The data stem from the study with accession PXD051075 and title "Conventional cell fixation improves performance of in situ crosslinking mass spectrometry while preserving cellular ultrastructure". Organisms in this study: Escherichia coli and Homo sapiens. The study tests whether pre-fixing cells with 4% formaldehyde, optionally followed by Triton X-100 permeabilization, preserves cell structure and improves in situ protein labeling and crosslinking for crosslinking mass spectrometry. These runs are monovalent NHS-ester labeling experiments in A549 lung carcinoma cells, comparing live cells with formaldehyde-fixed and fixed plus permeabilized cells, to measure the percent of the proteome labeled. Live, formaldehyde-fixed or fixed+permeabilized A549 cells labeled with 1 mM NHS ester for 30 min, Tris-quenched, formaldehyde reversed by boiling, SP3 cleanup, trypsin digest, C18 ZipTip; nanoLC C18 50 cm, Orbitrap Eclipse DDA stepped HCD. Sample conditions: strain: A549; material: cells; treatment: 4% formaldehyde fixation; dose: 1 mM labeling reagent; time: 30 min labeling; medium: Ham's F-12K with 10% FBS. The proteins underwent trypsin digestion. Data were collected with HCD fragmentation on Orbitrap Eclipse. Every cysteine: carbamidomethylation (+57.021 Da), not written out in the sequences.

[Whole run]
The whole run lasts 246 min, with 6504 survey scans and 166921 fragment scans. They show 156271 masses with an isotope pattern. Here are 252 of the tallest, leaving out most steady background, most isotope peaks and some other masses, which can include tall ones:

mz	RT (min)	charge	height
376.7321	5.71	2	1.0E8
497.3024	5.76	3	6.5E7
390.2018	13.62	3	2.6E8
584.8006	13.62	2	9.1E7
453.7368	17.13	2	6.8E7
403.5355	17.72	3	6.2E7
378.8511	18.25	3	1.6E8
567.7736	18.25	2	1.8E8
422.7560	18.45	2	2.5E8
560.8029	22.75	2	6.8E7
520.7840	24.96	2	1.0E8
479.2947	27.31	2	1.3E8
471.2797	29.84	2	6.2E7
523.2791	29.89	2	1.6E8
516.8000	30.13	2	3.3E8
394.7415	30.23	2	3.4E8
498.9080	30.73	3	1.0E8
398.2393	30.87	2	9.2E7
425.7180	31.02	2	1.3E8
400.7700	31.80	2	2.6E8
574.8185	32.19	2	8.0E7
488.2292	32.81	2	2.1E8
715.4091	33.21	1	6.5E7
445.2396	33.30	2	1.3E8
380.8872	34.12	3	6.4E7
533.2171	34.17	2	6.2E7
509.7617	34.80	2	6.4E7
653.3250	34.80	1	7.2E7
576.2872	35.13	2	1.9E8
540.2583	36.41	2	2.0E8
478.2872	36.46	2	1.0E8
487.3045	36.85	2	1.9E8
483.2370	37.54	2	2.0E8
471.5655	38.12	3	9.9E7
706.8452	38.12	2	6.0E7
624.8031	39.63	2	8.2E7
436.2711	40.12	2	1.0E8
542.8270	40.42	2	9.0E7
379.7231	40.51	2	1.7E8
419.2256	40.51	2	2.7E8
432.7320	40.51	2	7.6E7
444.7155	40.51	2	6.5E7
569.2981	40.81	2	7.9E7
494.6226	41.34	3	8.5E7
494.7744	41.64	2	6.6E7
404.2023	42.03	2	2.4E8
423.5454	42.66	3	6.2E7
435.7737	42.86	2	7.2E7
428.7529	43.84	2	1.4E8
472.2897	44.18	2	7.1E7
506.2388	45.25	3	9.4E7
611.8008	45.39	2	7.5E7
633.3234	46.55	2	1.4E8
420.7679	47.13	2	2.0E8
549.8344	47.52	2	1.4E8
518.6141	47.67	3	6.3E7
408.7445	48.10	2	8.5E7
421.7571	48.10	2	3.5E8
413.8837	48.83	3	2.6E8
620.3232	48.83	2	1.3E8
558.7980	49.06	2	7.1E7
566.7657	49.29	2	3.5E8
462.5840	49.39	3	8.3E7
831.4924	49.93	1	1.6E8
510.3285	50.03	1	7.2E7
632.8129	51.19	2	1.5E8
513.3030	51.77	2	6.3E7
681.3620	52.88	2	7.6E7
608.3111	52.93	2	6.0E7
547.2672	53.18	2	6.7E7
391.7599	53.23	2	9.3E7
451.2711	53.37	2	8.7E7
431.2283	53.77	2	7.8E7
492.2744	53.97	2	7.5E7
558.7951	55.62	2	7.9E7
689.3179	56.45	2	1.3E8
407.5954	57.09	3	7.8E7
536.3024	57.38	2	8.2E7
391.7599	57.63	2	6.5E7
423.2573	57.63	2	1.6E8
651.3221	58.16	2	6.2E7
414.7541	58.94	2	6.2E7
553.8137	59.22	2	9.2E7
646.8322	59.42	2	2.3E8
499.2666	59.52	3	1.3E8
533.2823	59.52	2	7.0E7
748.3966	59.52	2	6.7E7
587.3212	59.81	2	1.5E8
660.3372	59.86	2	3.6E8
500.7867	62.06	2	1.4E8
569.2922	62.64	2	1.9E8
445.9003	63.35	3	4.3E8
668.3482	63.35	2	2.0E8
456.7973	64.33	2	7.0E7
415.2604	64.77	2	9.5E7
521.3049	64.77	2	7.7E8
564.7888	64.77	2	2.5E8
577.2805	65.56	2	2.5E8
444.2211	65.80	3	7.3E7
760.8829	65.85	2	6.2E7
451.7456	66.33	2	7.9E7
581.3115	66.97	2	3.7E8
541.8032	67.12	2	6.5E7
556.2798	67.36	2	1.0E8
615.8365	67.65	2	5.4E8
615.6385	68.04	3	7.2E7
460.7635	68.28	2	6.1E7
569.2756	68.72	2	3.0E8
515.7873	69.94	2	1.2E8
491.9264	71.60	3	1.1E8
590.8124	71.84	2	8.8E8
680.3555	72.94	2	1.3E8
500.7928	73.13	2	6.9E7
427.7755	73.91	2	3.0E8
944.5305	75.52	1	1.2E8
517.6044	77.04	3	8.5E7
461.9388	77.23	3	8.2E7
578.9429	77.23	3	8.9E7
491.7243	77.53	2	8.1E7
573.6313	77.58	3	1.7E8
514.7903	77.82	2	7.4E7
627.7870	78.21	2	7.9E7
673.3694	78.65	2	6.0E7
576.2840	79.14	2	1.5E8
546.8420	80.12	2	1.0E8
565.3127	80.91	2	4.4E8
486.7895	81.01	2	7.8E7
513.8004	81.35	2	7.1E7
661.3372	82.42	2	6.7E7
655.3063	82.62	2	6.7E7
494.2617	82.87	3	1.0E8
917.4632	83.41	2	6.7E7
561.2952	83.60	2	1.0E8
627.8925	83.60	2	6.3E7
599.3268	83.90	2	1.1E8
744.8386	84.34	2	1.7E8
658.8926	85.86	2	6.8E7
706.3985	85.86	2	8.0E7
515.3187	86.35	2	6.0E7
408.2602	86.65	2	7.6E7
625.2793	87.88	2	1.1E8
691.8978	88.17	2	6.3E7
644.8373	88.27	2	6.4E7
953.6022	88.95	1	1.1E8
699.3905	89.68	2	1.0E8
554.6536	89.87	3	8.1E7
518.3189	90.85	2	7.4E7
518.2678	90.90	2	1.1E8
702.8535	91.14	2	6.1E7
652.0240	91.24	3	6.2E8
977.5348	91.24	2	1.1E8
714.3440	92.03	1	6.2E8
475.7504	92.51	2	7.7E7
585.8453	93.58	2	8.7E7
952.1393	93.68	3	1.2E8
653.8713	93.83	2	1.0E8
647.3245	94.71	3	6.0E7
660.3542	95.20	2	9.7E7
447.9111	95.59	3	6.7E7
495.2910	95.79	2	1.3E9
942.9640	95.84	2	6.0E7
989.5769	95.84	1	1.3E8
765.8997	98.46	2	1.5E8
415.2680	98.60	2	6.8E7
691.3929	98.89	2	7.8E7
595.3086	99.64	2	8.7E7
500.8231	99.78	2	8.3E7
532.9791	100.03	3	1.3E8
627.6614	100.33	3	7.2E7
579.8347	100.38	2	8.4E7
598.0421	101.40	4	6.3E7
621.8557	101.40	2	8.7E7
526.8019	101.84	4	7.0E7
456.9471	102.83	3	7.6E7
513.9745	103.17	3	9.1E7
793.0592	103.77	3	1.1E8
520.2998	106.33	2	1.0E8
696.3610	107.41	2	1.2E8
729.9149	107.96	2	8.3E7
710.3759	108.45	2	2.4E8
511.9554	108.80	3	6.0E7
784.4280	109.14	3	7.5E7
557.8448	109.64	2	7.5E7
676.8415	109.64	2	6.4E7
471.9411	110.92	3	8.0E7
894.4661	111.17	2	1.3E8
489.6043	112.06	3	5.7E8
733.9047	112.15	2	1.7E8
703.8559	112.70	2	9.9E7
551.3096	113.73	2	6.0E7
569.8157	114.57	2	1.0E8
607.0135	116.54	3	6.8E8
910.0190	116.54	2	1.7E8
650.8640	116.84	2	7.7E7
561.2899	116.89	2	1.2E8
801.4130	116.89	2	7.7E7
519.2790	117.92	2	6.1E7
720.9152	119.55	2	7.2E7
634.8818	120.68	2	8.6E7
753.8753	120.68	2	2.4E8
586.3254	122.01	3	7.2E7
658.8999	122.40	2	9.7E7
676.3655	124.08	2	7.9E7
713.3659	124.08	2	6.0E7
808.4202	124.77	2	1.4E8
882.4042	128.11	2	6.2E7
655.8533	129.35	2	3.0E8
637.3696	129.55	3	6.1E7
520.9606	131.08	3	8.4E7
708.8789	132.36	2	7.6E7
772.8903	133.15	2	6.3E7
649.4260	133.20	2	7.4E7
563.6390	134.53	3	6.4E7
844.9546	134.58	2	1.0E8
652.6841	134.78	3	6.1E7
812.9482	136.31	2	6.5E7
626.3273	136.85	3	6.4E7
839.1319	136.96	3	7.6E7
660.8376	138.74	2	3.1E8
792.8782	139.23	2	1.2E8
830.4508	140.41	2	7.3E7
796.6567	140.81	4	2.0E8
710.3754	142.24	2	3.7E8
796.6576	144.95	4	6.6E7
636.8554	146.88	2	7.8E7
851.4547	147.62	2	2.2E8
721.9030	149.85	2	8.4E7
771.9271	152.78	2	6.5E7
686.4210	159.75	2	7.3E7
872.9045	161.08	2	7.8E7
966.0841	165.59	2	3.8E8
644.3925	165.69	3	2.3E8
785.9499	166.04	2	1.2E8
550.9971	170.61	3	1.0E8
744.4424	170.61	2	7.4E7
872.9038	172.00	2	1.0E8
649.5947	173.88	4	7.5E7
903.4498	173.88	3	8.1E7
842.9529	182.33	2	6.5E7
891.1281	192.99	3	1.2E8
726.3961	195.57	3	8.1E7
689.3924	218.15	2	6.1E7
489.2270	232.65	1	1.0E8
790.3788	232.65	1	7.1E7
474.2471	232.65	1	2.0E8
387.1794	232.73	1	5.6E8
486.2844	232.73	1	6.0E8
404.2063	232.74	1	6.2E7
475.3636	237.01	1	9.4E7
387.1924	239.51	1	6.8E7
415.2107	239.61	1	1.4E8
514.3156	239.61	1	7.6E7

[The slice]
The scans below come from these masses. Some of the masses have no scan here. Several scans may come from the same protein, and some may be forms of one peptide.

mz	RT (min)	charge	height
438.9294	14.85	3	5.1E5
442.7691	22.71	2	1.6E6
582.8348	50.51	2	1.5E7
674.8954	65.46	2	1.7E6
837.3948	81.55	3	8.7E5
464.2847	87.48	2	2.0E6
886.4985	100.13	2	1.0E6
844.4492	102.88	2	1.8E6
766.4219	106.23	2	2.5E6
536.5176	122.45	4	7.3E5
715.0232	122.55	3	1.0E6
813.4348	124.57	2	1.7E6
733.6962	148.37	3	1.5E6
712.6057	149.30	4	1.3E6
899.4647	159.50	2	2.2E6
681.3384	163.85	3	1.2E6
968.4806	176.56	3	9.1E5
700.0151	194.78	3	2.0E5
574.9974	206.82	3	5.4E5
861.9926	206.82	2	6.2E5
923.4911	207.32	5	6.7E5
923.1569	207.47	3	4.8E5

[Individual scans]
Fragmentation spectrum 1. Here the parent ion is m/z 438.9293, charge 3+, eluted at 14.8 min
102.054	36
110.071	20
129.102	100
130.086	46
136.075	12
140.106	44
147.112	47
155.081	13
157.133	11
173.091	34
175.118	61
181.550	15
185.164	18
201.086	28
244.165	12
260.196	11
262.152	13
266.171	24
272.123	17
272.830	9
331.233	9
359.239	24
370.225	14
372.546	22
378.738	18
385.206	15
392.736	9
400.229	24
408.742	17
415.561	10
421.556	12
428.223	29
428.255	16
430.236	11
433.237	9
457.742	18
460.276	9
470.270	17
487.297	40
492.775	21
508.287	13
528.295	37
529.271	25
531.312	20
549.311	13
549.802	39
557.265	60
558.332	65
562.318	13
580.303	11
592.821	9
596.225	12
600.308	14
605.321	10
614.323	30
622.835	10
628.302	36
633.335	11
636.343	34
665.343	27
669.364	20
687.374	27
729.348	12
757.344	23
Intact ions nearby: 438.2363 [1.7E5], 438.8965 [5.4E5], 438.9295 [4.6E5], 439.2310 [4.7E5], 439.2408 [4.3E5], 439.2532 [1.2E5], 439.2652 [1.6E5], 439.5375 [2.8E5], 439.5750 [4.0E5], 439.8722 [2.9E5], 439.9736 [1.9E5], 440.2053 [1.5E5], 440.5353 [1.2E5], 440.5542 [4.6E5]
Best match: ESVRKAAELALK [0.90]
Matched peaks: 147.112 y_1, 260.196 y_2, 331.233 y_3, 492.775 b_9++, 528.295 b_10++, 129.102 y_1-H2O, 130.086 y_1-NH3, 102.054 a_1

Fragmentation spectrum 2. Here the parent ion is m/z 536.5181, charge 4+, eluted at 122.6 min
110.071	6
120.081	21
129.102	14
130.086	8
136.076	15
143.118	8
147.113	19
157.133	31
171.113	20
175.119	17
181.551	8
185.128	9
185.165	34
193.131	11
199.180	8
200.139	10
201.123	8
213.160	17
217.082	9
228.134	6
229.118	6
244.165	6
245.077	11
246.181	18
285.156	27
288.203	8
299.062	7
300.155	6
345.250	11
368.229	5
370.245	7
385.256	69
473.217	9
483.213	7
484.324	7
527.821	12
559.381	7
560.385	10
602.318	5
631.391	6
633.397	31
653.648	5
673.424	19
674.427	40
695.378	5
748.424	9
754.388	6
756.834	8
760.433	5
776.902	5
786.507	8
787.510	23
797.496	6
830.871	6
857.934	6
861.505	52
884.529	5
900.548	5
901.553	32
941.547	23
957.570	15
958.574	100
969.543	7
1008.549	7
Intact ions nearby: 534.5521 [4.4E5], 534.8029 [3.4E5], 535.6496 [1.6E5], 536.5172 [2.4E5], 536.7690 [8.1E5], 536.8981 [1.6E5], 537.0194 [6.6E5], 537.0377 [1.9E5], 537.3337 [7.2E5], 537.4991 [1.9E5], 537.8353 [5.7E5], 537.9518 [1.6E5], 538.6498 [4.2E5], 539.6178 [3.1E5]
Best match: ALDEYYDKHFTEFVPLR [0.99]
Matched peaks: 175.119 y_1, 288.203 y_2, 385.256 y_3, 193.131 y_3++, 484.324 y_4, 631.391 y_5, 760.433 y_6, 1008.549 y_8, 857.934 y_13++, 653.648 y_15+++, 185.128 b_2, 300.155 b_3, 756.834 b_12++, 368.229 y_3-NH3, 157.133 a_2, 110.071 immonium H, 120.081 immonium F, 136.076 immonium Y

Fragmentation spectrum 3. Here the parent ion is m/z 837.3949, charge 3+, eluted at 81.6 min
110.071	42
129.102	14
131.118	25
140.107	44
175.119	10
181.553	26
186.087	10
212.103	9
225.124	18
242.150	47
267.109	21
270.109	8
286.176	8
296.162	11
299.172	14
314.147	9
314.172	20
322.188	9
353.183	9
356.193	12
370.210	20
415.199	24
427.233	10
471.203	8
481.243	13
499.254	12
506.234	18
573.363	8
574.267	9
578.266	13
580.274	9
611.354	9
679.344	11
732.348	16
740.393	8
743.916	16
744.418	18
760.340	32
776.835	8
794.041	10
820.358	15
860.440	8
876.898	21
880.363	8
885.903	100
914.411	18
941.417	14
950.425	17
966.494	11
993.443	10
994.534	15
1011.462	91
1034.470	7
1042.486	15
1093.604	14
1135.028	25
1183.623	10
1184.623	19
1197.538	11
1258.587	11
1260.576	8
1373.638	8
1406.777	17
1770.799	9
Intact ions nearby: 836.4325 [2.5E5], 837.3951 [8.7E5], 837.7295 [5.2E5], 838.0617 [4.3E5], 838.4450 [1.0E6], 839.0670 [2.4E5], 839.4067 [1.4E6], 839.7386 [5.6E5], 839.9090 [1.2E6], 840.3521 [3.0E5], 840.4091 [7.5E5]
Best match: LQGQK(+56.03)EPGDQGPAHPPGADMSHSL [0.90]
Matched peaks: 356.193 y_3, 574.267 y_5, 760.340 y_7, 914.411 y_9, 1011.462 y_10, 506.234 y_10++, 1373.638 y_14, 1770.799 y_18, 885.903 y_18++, 950.425 y_19++, 1042.486 y_20++, 1135.028 y_22++, 242.150 b_2, 299.172 b_3, 427.233 b_4, 611.354 b_5, 740.393 b_6, 993.443 y_10-H2O, 876.898 y_18-H2O++, 941.417 y_19-H2O++, 225.124 b_2-NH3, 186.087 int(QG), 270.109 int(PGD), 286.176 int(K(+56.03)E-CO), 296.162 int(K(+56.03)E-H2O), 314.147 int(QGQ), 314.172 int(K(+56.03)E), 370.210 int(GQK(+56.03)), 499.254 int(GQK(+56.03)E), 110.071 immonium H

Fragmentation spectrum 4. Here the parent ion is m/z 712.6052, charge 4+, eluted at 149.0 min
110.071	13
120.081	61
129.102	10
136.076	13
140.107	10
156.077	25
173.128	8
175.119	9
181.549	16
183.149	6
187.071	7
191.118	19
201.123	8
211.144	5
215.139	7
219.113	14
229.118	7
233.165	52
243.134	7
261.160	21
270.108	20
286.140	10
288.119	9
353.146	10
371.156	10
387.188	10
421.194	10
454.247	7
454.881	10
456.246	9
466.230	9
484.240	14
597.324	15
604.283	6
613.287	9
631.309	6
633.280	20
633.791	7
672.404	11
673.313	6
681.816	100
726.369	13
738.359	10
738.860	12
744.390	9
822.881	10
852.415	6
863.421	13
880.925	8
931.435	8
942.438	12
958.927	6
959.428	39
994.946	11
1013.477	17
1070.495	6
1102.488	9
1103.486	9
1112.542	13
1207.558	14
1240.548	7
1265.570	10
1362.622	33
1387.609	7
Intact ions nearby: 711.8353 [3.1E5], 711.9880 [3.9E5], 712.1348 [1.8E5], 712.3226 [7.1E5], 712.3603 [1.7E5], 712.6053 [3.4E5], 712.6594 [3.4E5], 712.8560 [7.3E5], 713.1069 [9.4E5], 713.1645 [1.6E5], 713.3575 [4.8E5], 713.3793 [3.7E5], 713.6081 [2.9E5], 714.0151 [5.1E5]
Best match: IFPGDTILETGEVIPPMKEFPDQHH [0.99]
Matched peaks: 156.077 y_1, 421.194 y_3, 633.280 y_5, 1265.570 y_10, 1362.622 y_11, 681.816 y_11++, 454.881 y_11+++, 738.359 y_12++, 852.415 y_14++, 880.925 y_15++, 261.160 b_2, 631.309 b_6, 744.390 b_7, 233.165 a_2, 183.149 int(IP-CO), 187.071 int(GE), 201.123 int(EV-CO), 211.144 int(IP), 215.139 int(TI), 229.118 int(EV), 243.134 int(LE), 270.108 int(PGD), 286.140 int(GEV), 288.119 int(ETG), 371.156 int(PGDT), 387.188 int(GDTI), 454.247 int(PPMK), 484.240 int(PGDTI), 597.324 int(PGDTIL), 110.071 immonium H, 120.081 immonium F, 738.860 y_12++ 13C

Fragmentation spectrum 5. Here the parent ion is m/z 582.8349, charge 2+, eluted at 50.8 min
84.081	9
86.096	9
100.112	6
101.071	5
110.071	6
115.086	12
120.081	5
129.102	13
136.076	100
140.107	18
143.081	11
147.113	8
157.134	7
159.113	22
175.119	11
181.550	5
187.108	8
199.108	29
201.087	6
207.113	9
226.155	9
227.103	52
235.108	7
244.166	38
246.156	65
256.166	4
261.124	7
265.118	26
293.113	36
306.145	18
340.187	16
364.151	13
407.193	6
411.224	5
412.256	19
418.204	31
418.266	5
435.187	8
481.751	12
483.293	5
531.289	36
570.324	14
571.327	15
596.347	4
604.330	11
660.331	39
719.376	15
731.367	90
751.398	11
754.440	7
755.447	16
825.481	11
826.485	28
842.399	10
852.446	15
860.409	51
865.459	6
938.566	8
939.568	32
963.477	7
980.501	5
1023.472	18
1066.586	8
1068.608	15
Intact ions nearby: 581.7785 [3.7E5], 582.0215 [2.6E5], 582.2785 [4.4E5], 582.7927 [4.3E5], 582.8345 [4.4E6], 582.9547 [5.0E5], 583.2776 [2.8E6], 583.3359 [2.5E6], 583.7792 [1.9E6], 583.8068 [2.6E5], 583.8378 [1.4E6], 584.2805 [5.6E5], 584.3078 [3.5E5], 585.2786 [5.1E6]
Best match: PELAK(+56.03)SAPAPK [0.90]
Matched peaks: 147.113 y_1, 244.166 y_2, 412.256 y_4, 483.293 y_5, 570.324 y_6, 754.440 y_7, 825.481 y_8, 938.566 y_9, 227.103 b_2, 340.187 b_3, 411.224 b_4, 129.102 y_1-H2O, 226.155 y_2-H2O, 199.108 a_2, 84.081 immonium K-NH3, 86.096 immonium L/I

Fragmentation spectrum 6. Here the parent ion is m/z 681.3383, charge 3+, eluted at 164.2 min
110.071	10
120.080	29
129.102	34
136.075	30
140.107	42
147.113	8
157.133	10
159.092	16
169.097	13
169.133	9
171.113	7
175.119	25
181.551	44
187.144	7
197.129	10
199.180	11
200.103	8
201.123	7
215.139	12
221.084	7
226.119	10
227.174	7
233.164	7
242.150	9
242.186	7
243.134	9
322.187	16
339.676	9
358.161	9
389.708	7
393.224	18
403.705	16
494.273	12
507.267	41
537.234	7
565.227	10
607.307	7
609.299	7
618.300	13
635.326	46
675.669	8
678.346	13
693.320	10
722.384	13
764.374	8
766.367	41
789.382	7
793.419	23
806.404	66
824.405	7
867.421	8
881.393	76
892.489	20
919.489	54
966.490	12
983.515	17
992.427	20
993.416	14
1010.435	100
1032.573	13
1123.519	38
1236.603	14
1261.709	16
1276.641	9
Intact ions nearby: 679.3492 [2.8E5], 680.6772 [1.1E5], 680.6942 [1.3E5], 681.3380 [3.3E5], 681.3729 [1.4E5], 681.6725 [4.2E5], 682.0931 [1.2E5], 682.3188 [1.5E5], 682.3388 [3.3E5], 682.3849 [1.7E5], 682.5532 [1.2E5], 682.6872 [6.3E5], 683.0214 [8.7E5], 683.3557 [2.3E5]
Best match: IKSDYAQLLEDMQNAFR [0.99]
Matched peaks: 175.119 y_1, 322.187 y_2, 393.224 y_3, 507.267 y_4, 635.326 y_5, 766.367 y_6, 881.393 y_7, 1010.435 y_8, 1123.519 y_9, 1236.603 y_10, 242.186 b_2, 607.307 b_5, 678.346 b_6, 339.676 b_6++, 806.404 b_7, 403.705 b_7++, 919.489 b_8, 1032.573 b_9, 1276.641 b_11, 618.300 y_5-NH3, 992.427 y_8-H2O, 993.416 y_8-NH3, 789.382 b_7-NH3, 675.669 parent-NH3+++, 199.180 int(LL-CO), 200.103 int(AQ), 215.139 int(LE-CO), 227.174 int(LL), 242.150 int(QL), 243.134 int(LE), 358.161 int(LED), 120.080 immonium F, 136.075 immonium Y

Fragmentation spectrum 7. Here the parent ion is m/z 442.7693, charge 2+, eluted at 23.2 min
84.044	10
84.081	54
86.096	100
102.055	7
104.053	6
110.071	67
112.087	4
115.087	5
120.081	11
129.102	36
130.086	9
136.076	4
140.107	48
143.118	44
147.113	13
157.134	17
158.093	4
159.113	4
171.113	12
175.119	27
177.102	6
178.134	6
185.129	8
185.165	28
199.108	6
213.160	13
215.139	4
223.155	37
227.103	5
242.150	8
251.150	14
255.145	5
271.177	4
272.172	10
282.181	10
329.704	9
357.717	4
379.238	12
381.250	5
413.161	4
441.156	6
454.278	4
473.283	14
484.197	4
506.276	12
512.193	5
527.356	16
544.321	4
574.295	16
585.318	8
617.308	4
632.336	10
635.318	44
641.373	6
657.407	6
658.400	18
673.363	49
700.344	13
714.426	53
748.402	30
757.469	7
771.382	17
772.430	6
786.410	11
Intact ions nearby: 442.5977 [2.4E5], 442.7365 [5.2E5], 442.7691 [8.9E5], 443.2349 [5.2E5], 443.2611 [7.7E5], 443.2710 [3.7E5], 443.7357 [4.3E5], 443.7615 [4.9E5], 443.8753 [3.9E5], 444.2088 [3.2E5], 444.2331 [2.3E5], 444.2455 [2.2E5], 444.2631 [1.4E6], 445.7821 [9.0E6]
Best match: AVAVAK(+56.03)NR [0.90]
Matched peaks: 175.119 y_1, 473.283 y_3, 544.321 y_4, 714.426 y_6, 357.717 y_6++, 171.113 b_2, 242.150 b_3, 158.093 y_1-NH3, 143.118 a_2, 112.087 immonium R-NH3

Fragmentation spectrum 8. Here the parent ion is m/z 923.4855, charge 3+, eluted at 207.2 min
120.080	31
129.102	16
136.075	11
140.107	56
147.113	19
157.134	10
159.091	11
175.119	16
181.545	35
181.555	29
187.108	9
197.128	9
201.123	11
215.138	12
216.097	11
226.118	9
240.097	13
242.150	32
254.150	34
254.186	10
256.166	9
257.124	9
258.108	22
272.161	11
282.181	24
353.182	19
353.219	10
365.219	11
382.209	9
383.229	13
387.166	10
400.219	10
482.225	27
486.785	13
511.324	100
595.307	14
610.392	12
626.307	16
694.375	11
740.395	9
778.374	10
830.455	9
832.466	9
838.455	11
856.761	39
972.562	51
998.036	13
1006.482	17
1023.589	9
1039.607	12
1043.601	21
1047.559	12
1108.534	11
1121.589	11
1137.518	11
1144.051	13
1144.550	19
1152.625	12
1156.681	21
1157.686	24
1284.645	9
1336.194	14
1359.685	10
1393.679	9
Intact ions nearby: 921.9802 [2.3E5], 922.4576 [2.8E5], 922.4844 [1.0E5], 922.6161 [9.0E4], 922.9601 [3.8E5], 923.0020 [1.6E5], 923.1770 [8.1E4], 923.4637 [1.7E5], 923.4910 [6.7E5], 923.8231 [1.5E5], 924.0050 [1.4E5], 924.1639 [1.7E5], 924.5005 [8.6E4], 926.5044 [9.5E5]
Best match: GTLQQFVDN(+0.98)FFQSVLAPGHAVPPAVK [0.75] / GTLQQFVDNFFQ(+0.98)SVLAPGHAVPPAVK [0.10]
The fragments leave the site open.
Matched peaks, assuming the first: 147.113 y_1, 511.324 y_5, 256.166 y_5++, 610.392 y_6, 972.562 y_10, 486.785 y_10++, 1043.601 y_11, 1156.681 y_12, 1047.559 y_20++, 272.161 b_3, 400.219 b_4, 129.102 y_1-H2O, 254.150 b_3-H2O, 382.209 b_4-H2O, 226.118 int(APG), 282.181 int(LAP), 365.219 int(AVPP), 120.080 immonium F, 1157.686 y_12 13C

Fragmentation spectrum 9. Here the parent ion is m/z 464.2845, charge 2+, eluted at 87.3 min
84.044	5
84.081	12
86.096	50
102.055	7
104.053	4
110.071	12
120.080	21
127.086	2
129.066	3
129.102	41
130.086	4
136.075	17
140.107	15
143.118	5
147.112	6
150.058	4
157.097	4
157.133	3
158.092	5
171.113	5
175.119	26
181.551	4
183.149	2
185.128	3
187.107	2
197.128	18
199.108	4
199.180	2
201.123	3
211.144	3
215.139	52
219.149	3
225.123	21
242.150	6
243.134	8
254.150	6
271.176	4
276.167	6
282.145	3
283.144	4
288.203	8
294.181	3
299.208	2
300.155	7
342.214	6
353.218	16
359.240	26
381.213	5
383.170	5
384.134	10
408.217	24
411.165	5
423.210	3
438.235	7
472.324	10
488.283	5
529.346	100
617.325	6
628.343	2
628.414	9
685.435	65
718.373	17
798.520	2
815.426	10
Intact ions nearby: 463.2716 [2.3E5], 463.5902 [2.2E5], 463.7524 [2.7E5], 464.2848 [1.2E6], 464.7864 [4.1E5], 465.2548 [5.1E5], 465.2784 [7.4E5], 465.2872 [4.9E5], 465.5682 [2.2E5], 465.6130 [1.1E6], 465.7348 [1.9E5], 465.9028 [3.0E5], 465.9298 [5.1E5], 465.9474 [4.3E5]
Best match: ELGVGIALR [0.99]
Matched peaks: 175.119 y_1, 288.203 y_2, 359.240 y_3, 472.324 y_4, 529.346 y_5, 628.414 y_6, 685.435 y_7, 798.520 y_8, 243.134 b_2, 300.155 b_3, 158.092 y_1-NH3, 271.176 y_2-NH3, 342.214 y_3-NH3, 225.123 b_2-H2O, 282.145 b_3-H2O, 381.213 b_4-H2O, 438.235 b_5-H2O, 102.055 a_1, 215.139 a_2, 129.102 int(GV-CO), 143.118 int(LG-CO), 157.097 int(GV), 157.133 int(IA-CO), 171.113 int(LG), 185.128 int(IA), 242.150 int(GIA), 84.044 immonium E-H2O, 86.096 immonium L/I

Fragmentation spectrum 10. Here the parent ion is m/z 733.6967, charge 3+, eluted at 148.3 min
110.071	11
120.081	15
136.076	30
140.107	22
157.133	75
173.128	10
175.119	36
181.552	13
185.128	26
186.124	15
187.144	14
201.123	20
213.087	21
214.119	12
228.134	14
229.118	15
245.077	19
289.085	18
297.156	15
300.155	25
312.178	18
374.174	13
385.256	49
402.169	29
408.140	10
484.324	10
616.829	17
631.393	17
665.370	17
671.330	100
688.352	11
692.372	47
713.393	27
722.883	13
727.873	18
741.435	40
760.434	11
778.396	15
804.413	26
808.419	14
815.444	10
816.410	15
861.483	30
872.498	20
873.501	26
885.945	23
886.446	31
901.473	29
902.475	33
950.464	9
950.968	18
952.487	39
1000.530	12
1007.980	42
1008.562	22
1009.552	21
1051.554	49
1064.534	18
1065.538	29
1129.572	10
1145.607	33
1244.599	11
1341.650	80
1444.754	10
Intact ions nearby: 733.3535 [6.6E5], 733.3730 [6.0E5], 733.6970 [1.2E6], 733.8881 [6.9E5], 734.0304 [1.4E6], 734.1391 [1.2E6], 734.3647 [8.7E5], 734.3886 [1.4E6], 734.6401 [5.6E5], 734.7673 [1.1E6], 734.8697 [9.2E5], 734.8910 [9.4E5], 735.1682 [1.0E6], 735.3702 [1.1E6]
Relative to scan 2, the neutral mass is about 56.02 Da heavier. The peaks in common include that scan's b_2, b_3, y_1, y_3, y_4, y_5 and y_6. Shifted by that mass, divided by the ion's charge: scan 2's y_13++ to 885.945.
Best match: ALDEYYDK(+56.03)HFTEFVPLR [0.90]
Matched peaks: 175.119 y_1, 385.256 y_3, 484.324 y_4, 631.393 y_5, 760.434 y_6, 861.483 y_7, 1145.607 y_9, 665.370 y_10++, 1444.754 y_11, 722.883 y_11++, 804.413 y_12++, 885.945 y_13++, 950.464 y_14++, 1007.980 y_15++, 185.128 b_2, 300.155 b_3, 157.133 a_2, 408.140 int(DEY), 110.071 immonium H, 120.081 immonium F, 136.076 immonium Y, 886.446 y_13++ 13C, 950.968 y_14++ 13C

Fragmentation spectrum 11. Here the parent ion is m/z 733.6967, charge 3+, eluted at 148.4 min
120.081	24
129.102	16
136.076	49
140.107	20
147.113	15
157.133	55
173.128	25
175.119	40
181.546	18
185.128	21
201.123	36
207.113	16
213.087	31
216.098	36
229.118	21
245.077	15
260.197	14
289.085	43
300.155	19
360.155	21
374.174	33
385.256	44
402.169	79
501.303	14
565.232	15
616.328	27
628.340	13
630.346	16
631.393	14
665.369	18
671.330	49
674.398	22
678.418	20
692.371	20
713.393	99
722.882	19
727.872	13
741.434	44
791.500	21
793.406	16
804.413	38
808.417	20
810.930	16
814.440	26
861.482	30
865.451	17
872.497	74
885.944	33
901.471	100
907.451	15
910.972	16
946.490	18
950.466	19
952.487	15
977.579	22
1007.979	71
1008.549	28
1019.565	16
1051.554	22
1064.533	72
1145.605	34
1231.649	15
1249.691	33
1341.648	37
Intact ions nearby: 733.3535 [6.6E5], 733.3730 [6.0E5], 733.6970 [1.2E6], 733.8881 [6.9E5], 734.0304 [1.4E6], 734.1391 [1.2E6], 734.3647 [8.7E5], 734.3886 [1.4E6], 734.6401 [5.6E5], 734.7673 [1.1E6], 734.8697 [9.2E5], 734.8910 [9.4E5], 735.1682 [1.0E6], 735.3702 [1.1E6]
Same precursor as scan 10 and at about the same time. The peaks in common include that scan's y_7, y_9, y_10++, y_11++, y_12++, y_13++, y_14++ and y_15++.
Best match: ALDEYYDK(+56.03)HFTEFVPLR [0.90]
Matched peaks: 175.119 y_1, 385.256 y_3, 631.393 y_5, 861.482 y_7, 1008.549 y_8, 1145.605 y_9, 665.369 y_10++, 722.882 y_11++, 804.413 y_12++, 885.944 y_13++, 950.466 y_14++, 1007.979 y_15++, 185.128 b_2, 300.155 b_3, 157.133 a_2, 120.081 immonium F, 136.076 immonium Y

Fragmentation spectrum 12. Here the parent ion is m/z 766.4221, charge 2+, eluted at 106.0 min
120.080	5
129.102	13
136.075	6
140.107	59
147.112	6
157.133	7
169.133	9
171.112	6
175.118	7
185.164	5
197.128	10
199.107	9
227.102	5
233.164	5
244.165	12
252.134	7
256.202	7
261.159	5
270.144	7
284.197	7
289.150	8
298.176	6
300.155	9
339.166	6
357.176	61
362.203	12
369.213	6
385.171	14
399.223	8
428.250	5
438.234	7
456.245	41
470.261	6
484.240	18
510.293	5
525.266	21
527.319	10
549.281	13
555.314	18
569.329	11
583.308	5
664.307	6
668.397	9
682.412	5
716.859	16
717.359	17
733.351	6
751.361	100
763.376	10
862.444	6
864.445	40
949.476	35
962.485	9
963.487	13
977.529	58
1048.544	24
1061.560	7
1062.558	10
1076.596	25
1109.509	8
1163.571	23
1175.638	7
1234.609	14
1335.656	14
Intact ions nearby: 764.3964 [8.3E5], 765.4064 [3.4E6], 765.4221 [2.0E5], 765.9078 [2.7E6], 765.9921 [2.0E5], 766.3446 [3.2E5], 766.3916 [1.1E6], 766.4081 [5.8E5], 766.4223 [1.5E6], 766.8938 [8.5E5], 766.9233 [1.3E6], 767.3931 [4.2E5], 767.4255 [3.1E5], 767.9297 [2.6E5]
Best match: VGDK(+56.03)VLLPEYGGTK [0.90]
Matched peaks: 147.112 y_1, 362.203 y_4, 525.266 y_5, 751.361 y_7, 864.445 y_8, 977.529 y_9, 1076.596 y_10, 456.245 b_4, 555.314 b_5, 668.397 b_6, 733.351 y_7-H2O, 438.234 b_4-H2O, 129.102 a_2, 428.250 a_4, 527.319 a_5, 357.176 int(GDK(+56.03)), 399.223 int(DK(+56.03)V), 136.075 immonium Y

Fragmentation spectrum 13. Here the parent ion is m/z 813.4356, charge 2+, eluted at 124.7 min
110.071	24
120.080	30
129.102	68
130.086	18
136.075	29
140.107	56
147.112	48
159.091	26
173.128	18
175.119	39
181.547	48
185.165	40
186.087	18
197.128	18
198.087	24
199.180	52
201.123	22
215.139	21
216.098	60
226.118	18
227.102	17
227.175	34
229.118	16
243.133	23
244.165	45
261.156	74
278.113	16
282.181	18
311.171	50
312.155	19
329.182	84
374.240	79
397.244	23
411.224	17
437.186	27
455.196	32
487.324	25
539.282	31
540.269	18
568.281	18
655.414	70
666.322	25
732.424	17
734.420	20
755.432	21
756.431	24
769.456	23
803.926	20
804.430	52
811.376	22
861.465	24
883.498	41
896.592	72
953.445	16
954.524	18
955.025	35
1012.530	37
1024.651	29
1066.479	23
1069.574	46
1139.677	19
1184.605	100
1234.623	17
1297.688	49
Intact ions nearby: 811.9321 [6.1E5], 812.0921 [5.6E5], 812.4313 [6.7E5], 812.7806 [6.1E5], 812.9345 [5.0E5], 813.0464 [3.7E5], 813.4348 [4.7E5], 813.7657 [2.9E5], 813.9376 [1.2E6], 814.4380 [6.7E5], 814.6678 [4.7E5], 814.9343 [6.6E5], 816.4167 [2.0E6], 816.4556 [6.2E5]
Best match: QSLIDWNNPAIINK [0.99]
Matched peaks: 147.112 y_1, 261.156 y_2, 374.240 y_3, 487.324 y_4, 655.414 y_6, 769.456 y_7, 883.498 y_8, 1069.574 y_9, 1184.605 y_10, 1297.688 y_11, 216.098 b_2, 329.182 b_3, 129.102 y_1-H2O, 130.086 y_1-NH3, 198.087 b_2-H2O, 311.171 b_3-H2O, 312.155 b_3-NH3, 539.282 b_5-H2O, 540.269 b_5-NH3, 953.445 b_8-H2O, 1234.623 b_11-H2O, 804.430 parent-H2O++, 173.128 int(SL-CO), 199.180 int(LI-CO), 201.123 int(SL), 227.175 int(LI), 229.118 int(ID), 282.181 int(PAI), 159.091 immonium W

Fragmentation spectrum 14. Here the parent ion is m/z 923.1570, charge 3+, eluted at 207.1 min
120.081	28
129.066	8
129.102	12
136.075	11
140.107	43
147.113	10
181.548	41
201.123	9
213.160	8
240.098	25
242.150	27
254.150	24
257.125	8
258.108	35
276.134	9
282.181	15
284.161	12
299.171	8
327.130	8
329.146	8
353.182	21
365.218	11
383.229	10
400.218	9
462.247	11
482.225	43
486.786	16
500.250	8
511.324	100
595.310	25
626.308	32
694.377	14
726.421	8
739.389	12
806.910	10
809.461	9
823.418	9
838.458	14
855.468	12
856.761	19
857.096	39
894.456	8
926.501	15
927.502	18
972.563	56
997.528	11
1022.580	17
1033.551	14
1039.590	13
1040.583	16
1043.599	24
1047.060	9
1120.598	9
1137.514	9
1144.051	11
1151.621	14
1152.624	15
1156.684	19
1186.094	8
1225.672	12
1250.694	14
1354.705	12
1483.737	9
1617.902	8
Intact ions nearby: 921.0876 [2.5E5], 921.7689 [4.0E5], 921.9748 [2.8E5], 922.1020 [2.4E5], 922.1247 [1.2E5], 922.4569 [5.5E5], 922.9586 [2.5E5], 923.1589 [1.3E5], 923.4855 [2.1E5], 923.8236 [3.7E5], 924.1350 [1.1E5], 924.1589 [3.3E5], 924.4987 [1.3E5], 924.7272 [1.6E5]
Best match: GTLQQFVDNFFQSVLAPGHAVPPAVK [0.90]
Matched peaks: 147.113 y_1, 511.324 y_5, 972.563 y_10, 486.786 y_10++, 1043.599 y_11, 1156.684 y_12, 1617.902 y_16, 809.461 y_16++, 997.528 y_19++, 1047.060 y_20++, 1120.598 y_21++, 400.218 b_4, 129.102 y_1-H2O, 254.150 b_3-H2O, 282.181 int(LAP), 329.146 int(VDN), 365.218 int(AVPP), 462.247 int(PGHAV), 120.081 immonium F
Likely co-fragmented peptide: TPMGLLLEALGQEQEAGS, charge 2, m/z 922.46; its peaks: 500.250 b_5, 726.421 b_7, 855.468 b_8, 926.501 b_9, 1039.590 b_10

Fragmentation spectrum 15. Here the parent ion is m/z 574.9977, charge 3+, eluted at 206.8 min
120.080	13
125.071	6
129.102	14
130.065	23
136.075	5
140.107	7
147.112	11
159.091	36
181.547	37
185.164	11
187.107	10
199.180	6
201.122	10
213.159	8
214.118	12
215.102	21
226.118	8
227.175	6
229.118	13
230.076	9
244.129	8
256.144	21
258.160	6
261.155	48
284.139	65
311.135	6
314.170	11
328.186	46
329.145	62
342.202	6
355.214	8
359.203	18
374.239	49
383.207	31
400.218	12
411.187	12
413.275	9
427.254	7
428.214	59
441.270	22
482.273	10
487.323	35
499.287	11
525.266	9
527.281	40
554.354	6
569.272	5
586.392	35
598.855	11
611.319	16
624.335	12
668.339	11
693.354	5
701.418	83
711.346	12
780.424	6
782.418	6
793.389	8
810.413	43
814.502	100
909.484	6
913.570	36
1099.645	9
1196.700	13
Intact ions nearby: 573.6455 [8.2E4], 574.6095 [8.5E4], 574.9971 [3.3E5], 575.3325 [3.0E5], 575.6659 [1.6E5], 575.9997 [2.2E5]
Best match: VNDVVPWVLDVILNK [0.99]
Matched peaks: 147.112 y_1, 261.155 y_2, 374.239 y_3, 487.323 y_4, 586.392 y_5, 701.418 y_6, 814.502 y_7, 913.570 y_8, 1099.645 y_9, 1196.700 y_10, 598.855 y_10++, 214.118 b_2, 329.145 b_3, 428.214 b_4, 527.281 b_5, 624.335 b_6, 810.413 b_7, 909.484 b_8, 129.102 y_1-H2O, 244.129 y_2-NH3, 311.135 b_3-H2O, 411.187 b_4-NH3, 793.389 b_7-NH3, 400.218 a_4, 499.287 a_5, 782.418 a_7, 185.164 int(VL-CO), 187.107 int(DV-CO), 199.180 int(IL-CO), 201.122 int(LD-CO), 213.159 int(VL), 215.102 int(DV), 227.175 int(IL), 229.118 int(LD), 230.076 int(ND), 256.144 int(PW-CO), 284.139 int(PW), 314.170 int(DVV), 328.186 int(VLD), 383.207 int(VPW), 427.254 int(VLDV), 441.270 int(LDVI), 482.273 int(VVPW), 611.319 int(PWVLD), 159.091 immonium W

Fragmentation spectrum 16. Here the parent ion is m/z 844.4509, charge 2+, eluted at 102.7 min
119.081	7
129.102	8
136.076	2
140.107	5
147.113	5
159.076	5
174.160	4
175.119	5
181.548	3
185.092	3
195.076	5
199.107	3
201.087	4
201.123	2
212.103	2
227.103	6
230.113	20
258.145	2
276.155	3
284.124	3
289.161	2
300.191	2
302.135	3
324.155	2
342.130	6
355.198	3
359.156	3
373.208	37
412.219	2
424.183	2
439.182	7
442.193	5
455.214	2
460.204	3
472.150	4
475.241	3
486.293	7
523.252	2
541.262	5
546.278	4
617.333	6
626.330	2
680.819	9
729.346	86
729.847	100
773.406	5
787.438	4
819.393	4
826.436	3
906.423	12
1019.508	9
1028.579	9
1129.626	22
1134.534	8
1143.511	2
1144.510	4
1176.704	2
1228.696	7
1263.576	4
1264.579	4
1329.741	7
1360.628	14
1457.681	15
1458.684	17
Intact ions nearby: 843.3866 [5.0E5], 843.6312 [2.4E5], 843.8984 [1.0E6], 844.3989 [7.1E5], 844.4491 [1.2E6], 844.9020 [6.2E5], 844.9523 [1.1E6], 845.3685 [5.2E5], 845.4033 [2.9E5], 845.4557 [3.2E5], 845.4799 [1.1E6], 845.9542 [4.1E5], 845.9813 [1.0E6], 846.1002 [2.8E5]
Best match: SAAETVTK(+56.03)GGIMLPEK [0.90]
Matched peaks: 147.113 y_1, 276.155 y_2, 373.208 y_3, 486.293 y_4, 617.333 y_5, 787.438 y_7, 1028.579 y_9, 1129.626 y_10, 1228.696 y_11, 1329.741 y_12, 159.076 b_2, 230.113 b_3, 359.156 b_4, 460.204 b_5, 129.102 y_1-H2O, 258.145 y_2-H2O, 355.198 y_3-H2O, 212.103 b_3-H2O, 442.193 b_5-H2O, 541.262 b_6-H2O, 826.436 b_8-H2O, 284.124 int(AET-H2O), 302.135 int(AET)

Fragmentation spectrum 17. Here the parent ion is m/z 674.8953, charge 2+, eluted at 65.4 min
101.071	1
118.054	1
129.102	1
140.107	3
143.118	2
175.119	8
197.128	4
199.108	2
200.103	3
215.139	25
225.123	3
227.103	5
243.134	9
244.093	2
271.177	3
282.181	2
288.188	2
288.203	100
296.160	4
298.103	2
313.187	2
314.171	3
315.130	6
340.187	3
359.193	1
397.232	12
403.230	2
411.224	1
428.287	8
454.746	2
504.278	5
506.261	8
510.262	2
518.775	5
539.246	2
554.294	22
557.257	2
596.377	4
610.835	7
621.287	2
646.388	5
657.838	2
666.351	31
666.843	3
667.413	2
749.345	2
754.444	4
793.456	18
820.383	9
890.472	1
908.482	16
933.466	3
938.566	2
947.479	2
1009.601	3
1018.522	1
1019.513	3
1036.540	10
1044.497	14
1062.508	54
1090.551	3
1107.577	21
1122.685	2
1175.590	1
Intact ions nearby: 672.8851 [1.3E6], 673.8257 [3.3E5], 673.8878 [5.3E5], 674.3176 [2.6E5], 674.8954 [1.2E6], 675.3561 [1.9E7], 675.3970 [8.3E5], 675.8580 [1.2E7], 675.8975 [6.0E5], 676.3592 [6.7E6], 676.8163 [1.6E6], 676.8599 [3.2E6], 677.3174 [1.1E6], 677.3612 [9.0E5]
Best match: PELAK(+56.03)SAPAPK(+56.03)K [0.35] / PELAK(+56.03)SAPAPKK(+56.03) [0.05]
The fragments leave the site open.
Matched peaks, assuming the first: 428.287 y_3, 596.377 y_5, 667.413 y_6, 754.444 y_7, 938.566 y_8, 1009.601 y_9, 1122.685 y_10, 227.103 b_2, 340.187 b_3, 411.224 b_4, 129.102 y_1-H2O, 199.108 a_2

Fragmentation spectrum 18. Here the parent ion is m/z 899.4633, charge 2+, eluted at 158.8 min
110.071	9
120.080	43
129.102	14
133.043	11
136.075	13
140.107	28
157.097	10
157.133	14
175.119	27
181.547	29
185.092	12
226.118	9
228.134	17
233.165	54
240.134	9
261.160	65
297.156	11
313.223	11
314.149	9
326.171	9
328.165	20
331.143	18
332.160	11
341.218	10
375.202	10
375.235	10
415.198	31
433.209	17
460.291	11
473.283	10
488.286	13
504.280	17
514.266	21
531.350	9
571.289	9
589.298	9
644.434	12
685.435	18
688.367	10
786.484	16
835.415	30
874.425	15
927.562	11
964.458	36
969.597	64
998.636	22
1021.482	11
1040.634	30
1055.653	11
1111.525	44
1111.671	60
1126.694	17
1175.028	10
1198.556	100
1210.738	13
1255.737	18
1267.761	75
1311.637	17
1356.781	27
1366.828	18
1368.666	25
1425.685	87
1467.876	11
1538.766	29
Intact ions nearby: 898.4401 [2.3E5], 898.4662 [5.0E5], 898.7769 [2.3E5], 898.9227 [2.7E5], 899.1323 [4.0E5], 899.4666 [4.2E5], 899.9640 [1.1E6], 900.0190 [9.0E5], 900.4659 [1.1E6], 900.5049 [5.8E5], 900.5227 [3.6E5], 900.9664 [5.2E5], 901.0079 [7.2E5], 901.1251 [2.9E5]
Best match: GFDEYMKELGVGIALR [0.75] / RRQHAADTSEARPFR [0.10]
The fragments do not clearly separate these candidates.
Matched peaks, assuming the first: 175.119 y_1, 685.435 y_7, 927.562 y_9, 1055.653 y_10, 120.080 immonium F, 136.075 immonium Y
Likely co-fragmented peptide: LFIGGLSFETTEESLR, charge 2, m/z 899.96; its peaks: 261.160 b_2, 375.235 y_3, 488.286 b_5, 504.280 y_4, 835.415 y_7, 964.458 y_8, 1111.525 y_9, 1198.556 y_10, 1311.637 y_11, 1368.666 y_12, 1425.685 y_13, 1538.766 y_14

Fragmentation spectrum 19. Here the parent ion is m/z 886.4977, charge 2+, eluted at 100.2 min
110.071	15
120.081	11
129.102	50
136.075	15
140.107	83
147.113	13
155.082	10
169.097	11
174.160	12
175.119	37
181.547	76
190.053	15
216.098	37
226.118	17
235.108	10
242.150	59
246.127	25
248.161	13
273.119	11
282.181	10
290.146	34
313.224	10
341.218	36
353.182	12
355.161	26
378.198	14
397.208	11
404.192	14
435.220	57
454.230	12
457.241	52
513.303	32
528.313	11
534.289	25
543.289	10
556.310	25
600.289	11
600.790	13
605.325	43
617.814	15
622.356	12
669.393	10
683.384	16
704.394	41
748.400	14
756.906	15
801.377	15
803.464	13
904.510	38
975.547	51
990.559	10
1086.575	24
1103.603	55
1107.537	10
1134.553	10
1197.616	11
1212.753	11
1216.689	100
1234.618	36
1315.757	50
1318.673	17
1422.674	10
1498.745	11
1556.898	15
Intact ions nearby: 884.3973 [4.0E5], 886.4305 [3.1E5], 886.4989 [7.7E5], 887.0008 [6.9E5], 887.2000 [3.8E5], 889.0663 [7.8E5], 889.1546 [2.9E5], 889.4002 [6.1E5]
Best match: SQGK(+56.03)VLQATVVAVGSGSK [0.90]
Matched peaks: 147.113 y_1, 378.198 y_4, 435.220 y_5, 534.289 y_6, 605.325 y_7, 704.394 y_8, 803.464 y_9, 904.510 y_10, 975.547 y_11, 1103.603 y_12, 1216.689 y_13, 1315.757 y_14, 1556.898 y_16, 216.098 b_2, 273.119 b_3, 457.241 b_4, 556.310 b_5, 669.393 b_6, 129.102 y_1-H2O, 1086.575 y_12-NH3, 528.313 a_5, 242.150 int(GK(+56.03)), 341.218 int(GK(+56.03)V)

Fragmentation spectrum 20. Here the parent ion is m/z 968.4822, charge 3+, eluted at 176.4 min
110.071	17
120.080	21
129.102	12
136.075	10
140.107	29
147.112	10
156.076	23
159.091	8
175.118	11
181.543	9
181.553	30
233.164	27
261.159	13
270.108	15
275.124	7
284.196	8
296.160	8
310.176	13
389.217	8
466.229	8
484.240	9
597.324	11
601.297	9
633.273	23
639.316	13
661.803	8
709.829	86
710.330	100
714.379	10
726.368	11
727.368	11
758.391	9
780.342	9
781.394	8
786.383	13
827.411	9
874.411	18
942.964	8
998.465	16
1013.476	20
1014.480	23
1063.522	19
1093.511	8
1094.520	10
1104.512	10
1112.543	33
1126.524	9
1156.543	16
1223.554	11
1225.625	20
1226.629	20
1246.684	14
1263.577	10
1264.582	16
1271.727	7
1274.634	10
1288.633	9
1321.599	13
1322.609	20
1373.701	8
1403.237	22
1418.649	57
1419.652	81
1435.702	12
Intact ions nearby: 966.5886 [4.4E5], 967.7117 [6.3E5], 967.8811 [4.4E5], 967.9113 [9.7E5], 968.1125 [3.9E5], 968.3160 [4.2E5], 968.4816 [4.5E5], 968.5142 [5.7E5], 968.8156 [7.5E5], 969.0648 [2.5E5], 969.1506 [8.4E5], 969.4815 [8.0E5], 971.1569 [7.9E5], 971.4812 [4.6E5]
Best match: IFPGDTILETGEVIPPMK(+56.03)EFPDQHH [0.40]
Matched peaks: 156.076 y_1, 633.273 y_5, 780.342 y_6, 1093.511 y_8, 1321.599 y_10, 1418.649 y_11, 709.829 y_11++, 261.159 b_2, 275.124 y_2-H2O, 233.164 a_2, 270.108 int(PGD), 484.240 int(PGDTI), 597.324 int(PGDTIL), 639.316 int(PPMK(+56.03)E), 786.383 int(PPMK(+56.03)EF), 110.071 immonium H, 120.080 immonium F, 710.330 y_11++ 13C, 1094.520 y_8 13C, 1322.609 y_10 13C, 1419.652 y_11 13C

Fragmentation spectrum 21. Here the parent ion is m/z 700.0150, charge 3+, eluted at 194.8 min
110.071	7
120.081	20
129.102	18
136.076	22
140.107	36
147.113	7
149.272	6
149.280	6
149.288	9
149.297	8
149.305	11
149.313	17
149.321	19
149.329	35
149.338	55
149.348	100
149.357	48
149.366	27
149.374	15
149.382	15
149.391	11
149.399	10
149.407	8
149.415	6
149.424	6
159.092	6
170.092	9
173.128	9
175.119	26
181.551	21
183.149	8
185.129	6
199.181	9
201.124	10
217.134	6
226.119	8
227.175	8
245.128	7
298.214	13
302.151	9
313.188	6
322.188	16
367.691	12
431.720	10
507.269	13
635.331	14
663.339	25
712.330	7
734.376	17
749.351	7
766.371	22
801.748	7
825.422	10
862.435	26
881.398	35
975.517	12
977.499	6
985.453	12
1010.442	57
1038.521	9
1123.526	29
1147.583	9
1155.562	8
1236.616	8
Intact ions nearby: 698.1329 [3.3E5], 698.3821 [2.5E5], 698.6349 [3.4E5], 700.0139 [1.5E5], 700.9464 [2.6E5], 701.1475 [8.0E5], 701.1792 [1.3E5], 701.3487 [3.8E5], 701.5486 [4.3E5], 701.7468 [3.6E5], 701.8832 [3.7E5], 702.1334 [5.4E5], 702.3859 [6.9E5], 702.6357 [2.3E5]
Against scan 6, this peptide measures about 56.03 Da heavier. Shared peaks include that scan's y_2, y_4, y_5, y_6, y_7, y_8, y_9 and y_10. Moved by the same mass, divided by the ion's charge: that scan's b_2 to 298.214, b_5 to 663.339, b_6 to 734.376, b_6++ to 367.691, b_7 to 862.435.
Best match: IK(+56.03)SDYAQLLEDMQNAFR [0.85]
Matched peaks: 175.119 y_1, 322.188 y_2, 507.269 y_4, 635.331 y_5, 766.371 y_6, 881.398 y_7, 1010.442 y_8, 1123.526 y_9, 1236.616 y_10, 298.214 b_2, 663.339 b_5, 734.376 b_6, 367.691 b_6++, 862.435 b_7, 431.720 b_7++, 975.517 b_8, 749.351 y_6-NH3, 313.188 int(AQL), 120.081 immonium F, 136.076 immonium Y

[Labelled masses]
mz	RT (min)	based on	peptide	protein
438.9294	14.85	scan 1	ESVRKAAELALK	ECPAS
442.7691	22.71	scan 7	AVAVAK(+56.03)NR	ZNF622
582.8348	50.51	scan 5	PELAK(+56.03)SAPAPK	H2BC13
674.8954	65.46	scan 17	PELAK(+56.03)SAPAPK(+56.03)K (only a guess)	H2BC13, if the peptide is right
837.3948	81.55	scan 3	LQGQK(+56.03)EPGDQGPAHPPGADMSHSL	MRPS2
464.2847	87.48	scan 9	ELGVGIALR	FABP5
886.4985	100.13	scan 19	SQGK(+56.03)VLQATVVAVGSGSK	HSPE1
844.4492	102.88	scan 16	SAAETVTK(+56.03)GGIMLPEK	HSPE1
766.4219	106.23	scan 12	VGDK(+56.03)VLLPEYGGTK	HSPE1
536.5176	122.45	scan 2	ALDEYYDKHFTEFVPLR	ATP6V1A
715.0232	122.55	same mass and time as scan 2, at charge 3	ALDEYYDKHFTEFVPLR	ATP6V1A
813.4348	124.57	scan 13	QSLIDWNNPAIINK	ECPAS
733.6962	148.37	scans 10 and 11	ALDEYYDK(+56.03)HFTEFVPLR	ATP6V1A
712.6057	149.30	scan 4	IFPGDTILETGEVIPPMKEFPDQHH	NDUFB6
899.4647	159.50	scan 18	GFDEYMKELGVGIALR (uncertain)	FABP5, if the peptide is right
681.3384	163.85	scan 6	IKSDYAQLLEDMQNAFR	ATP6V1A
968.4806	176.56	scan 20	IFPGDTILETGEVIPPMK(+56.03)EFPDQHH (only a guess)	NDUFB6, if the peptide is right
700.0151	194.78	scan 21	IK(+56.03)SDYAQLLEDMQNAFR	ATP6V1A
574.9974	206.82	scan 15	VNDVVPWVLDVILNK	ECPAS
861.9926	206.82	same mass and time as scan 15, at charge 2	VNDVVPWVLDVILNK	ECPAS
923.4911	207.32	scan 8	GTLQQFVDN(+0.98)FFQSVLAPGHAVPPAVK (site uncertain)	PLXNB2
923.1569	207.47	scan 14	GTLQQFVDNFFQSVLAPGHAVPPAVK	PLXNB2

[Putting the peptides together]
- Scans 1, 13 and 15: 3 peptides of Proteasome adapter and scaffold protein ECM29 (ECPAS, Q5VYK3). These scans cover residues 288-301, 935-949 and 1218-1229 of its 1845 residues.
- Scans 2, 6, 10, 11 and 21: 2 peptides of V-type proton ATPase catalytic subunit A (ATP6V1A, P38606). These scans cover residues 460-476 and 597-613 of its 617 residues.
- Scans 12, 16 and 19: 3 peptides of 10 kDa heat shock protein, mitochondrial (HSPE1, P61604). These scans cover residues 21-54 and 67-80 of its 102 residues.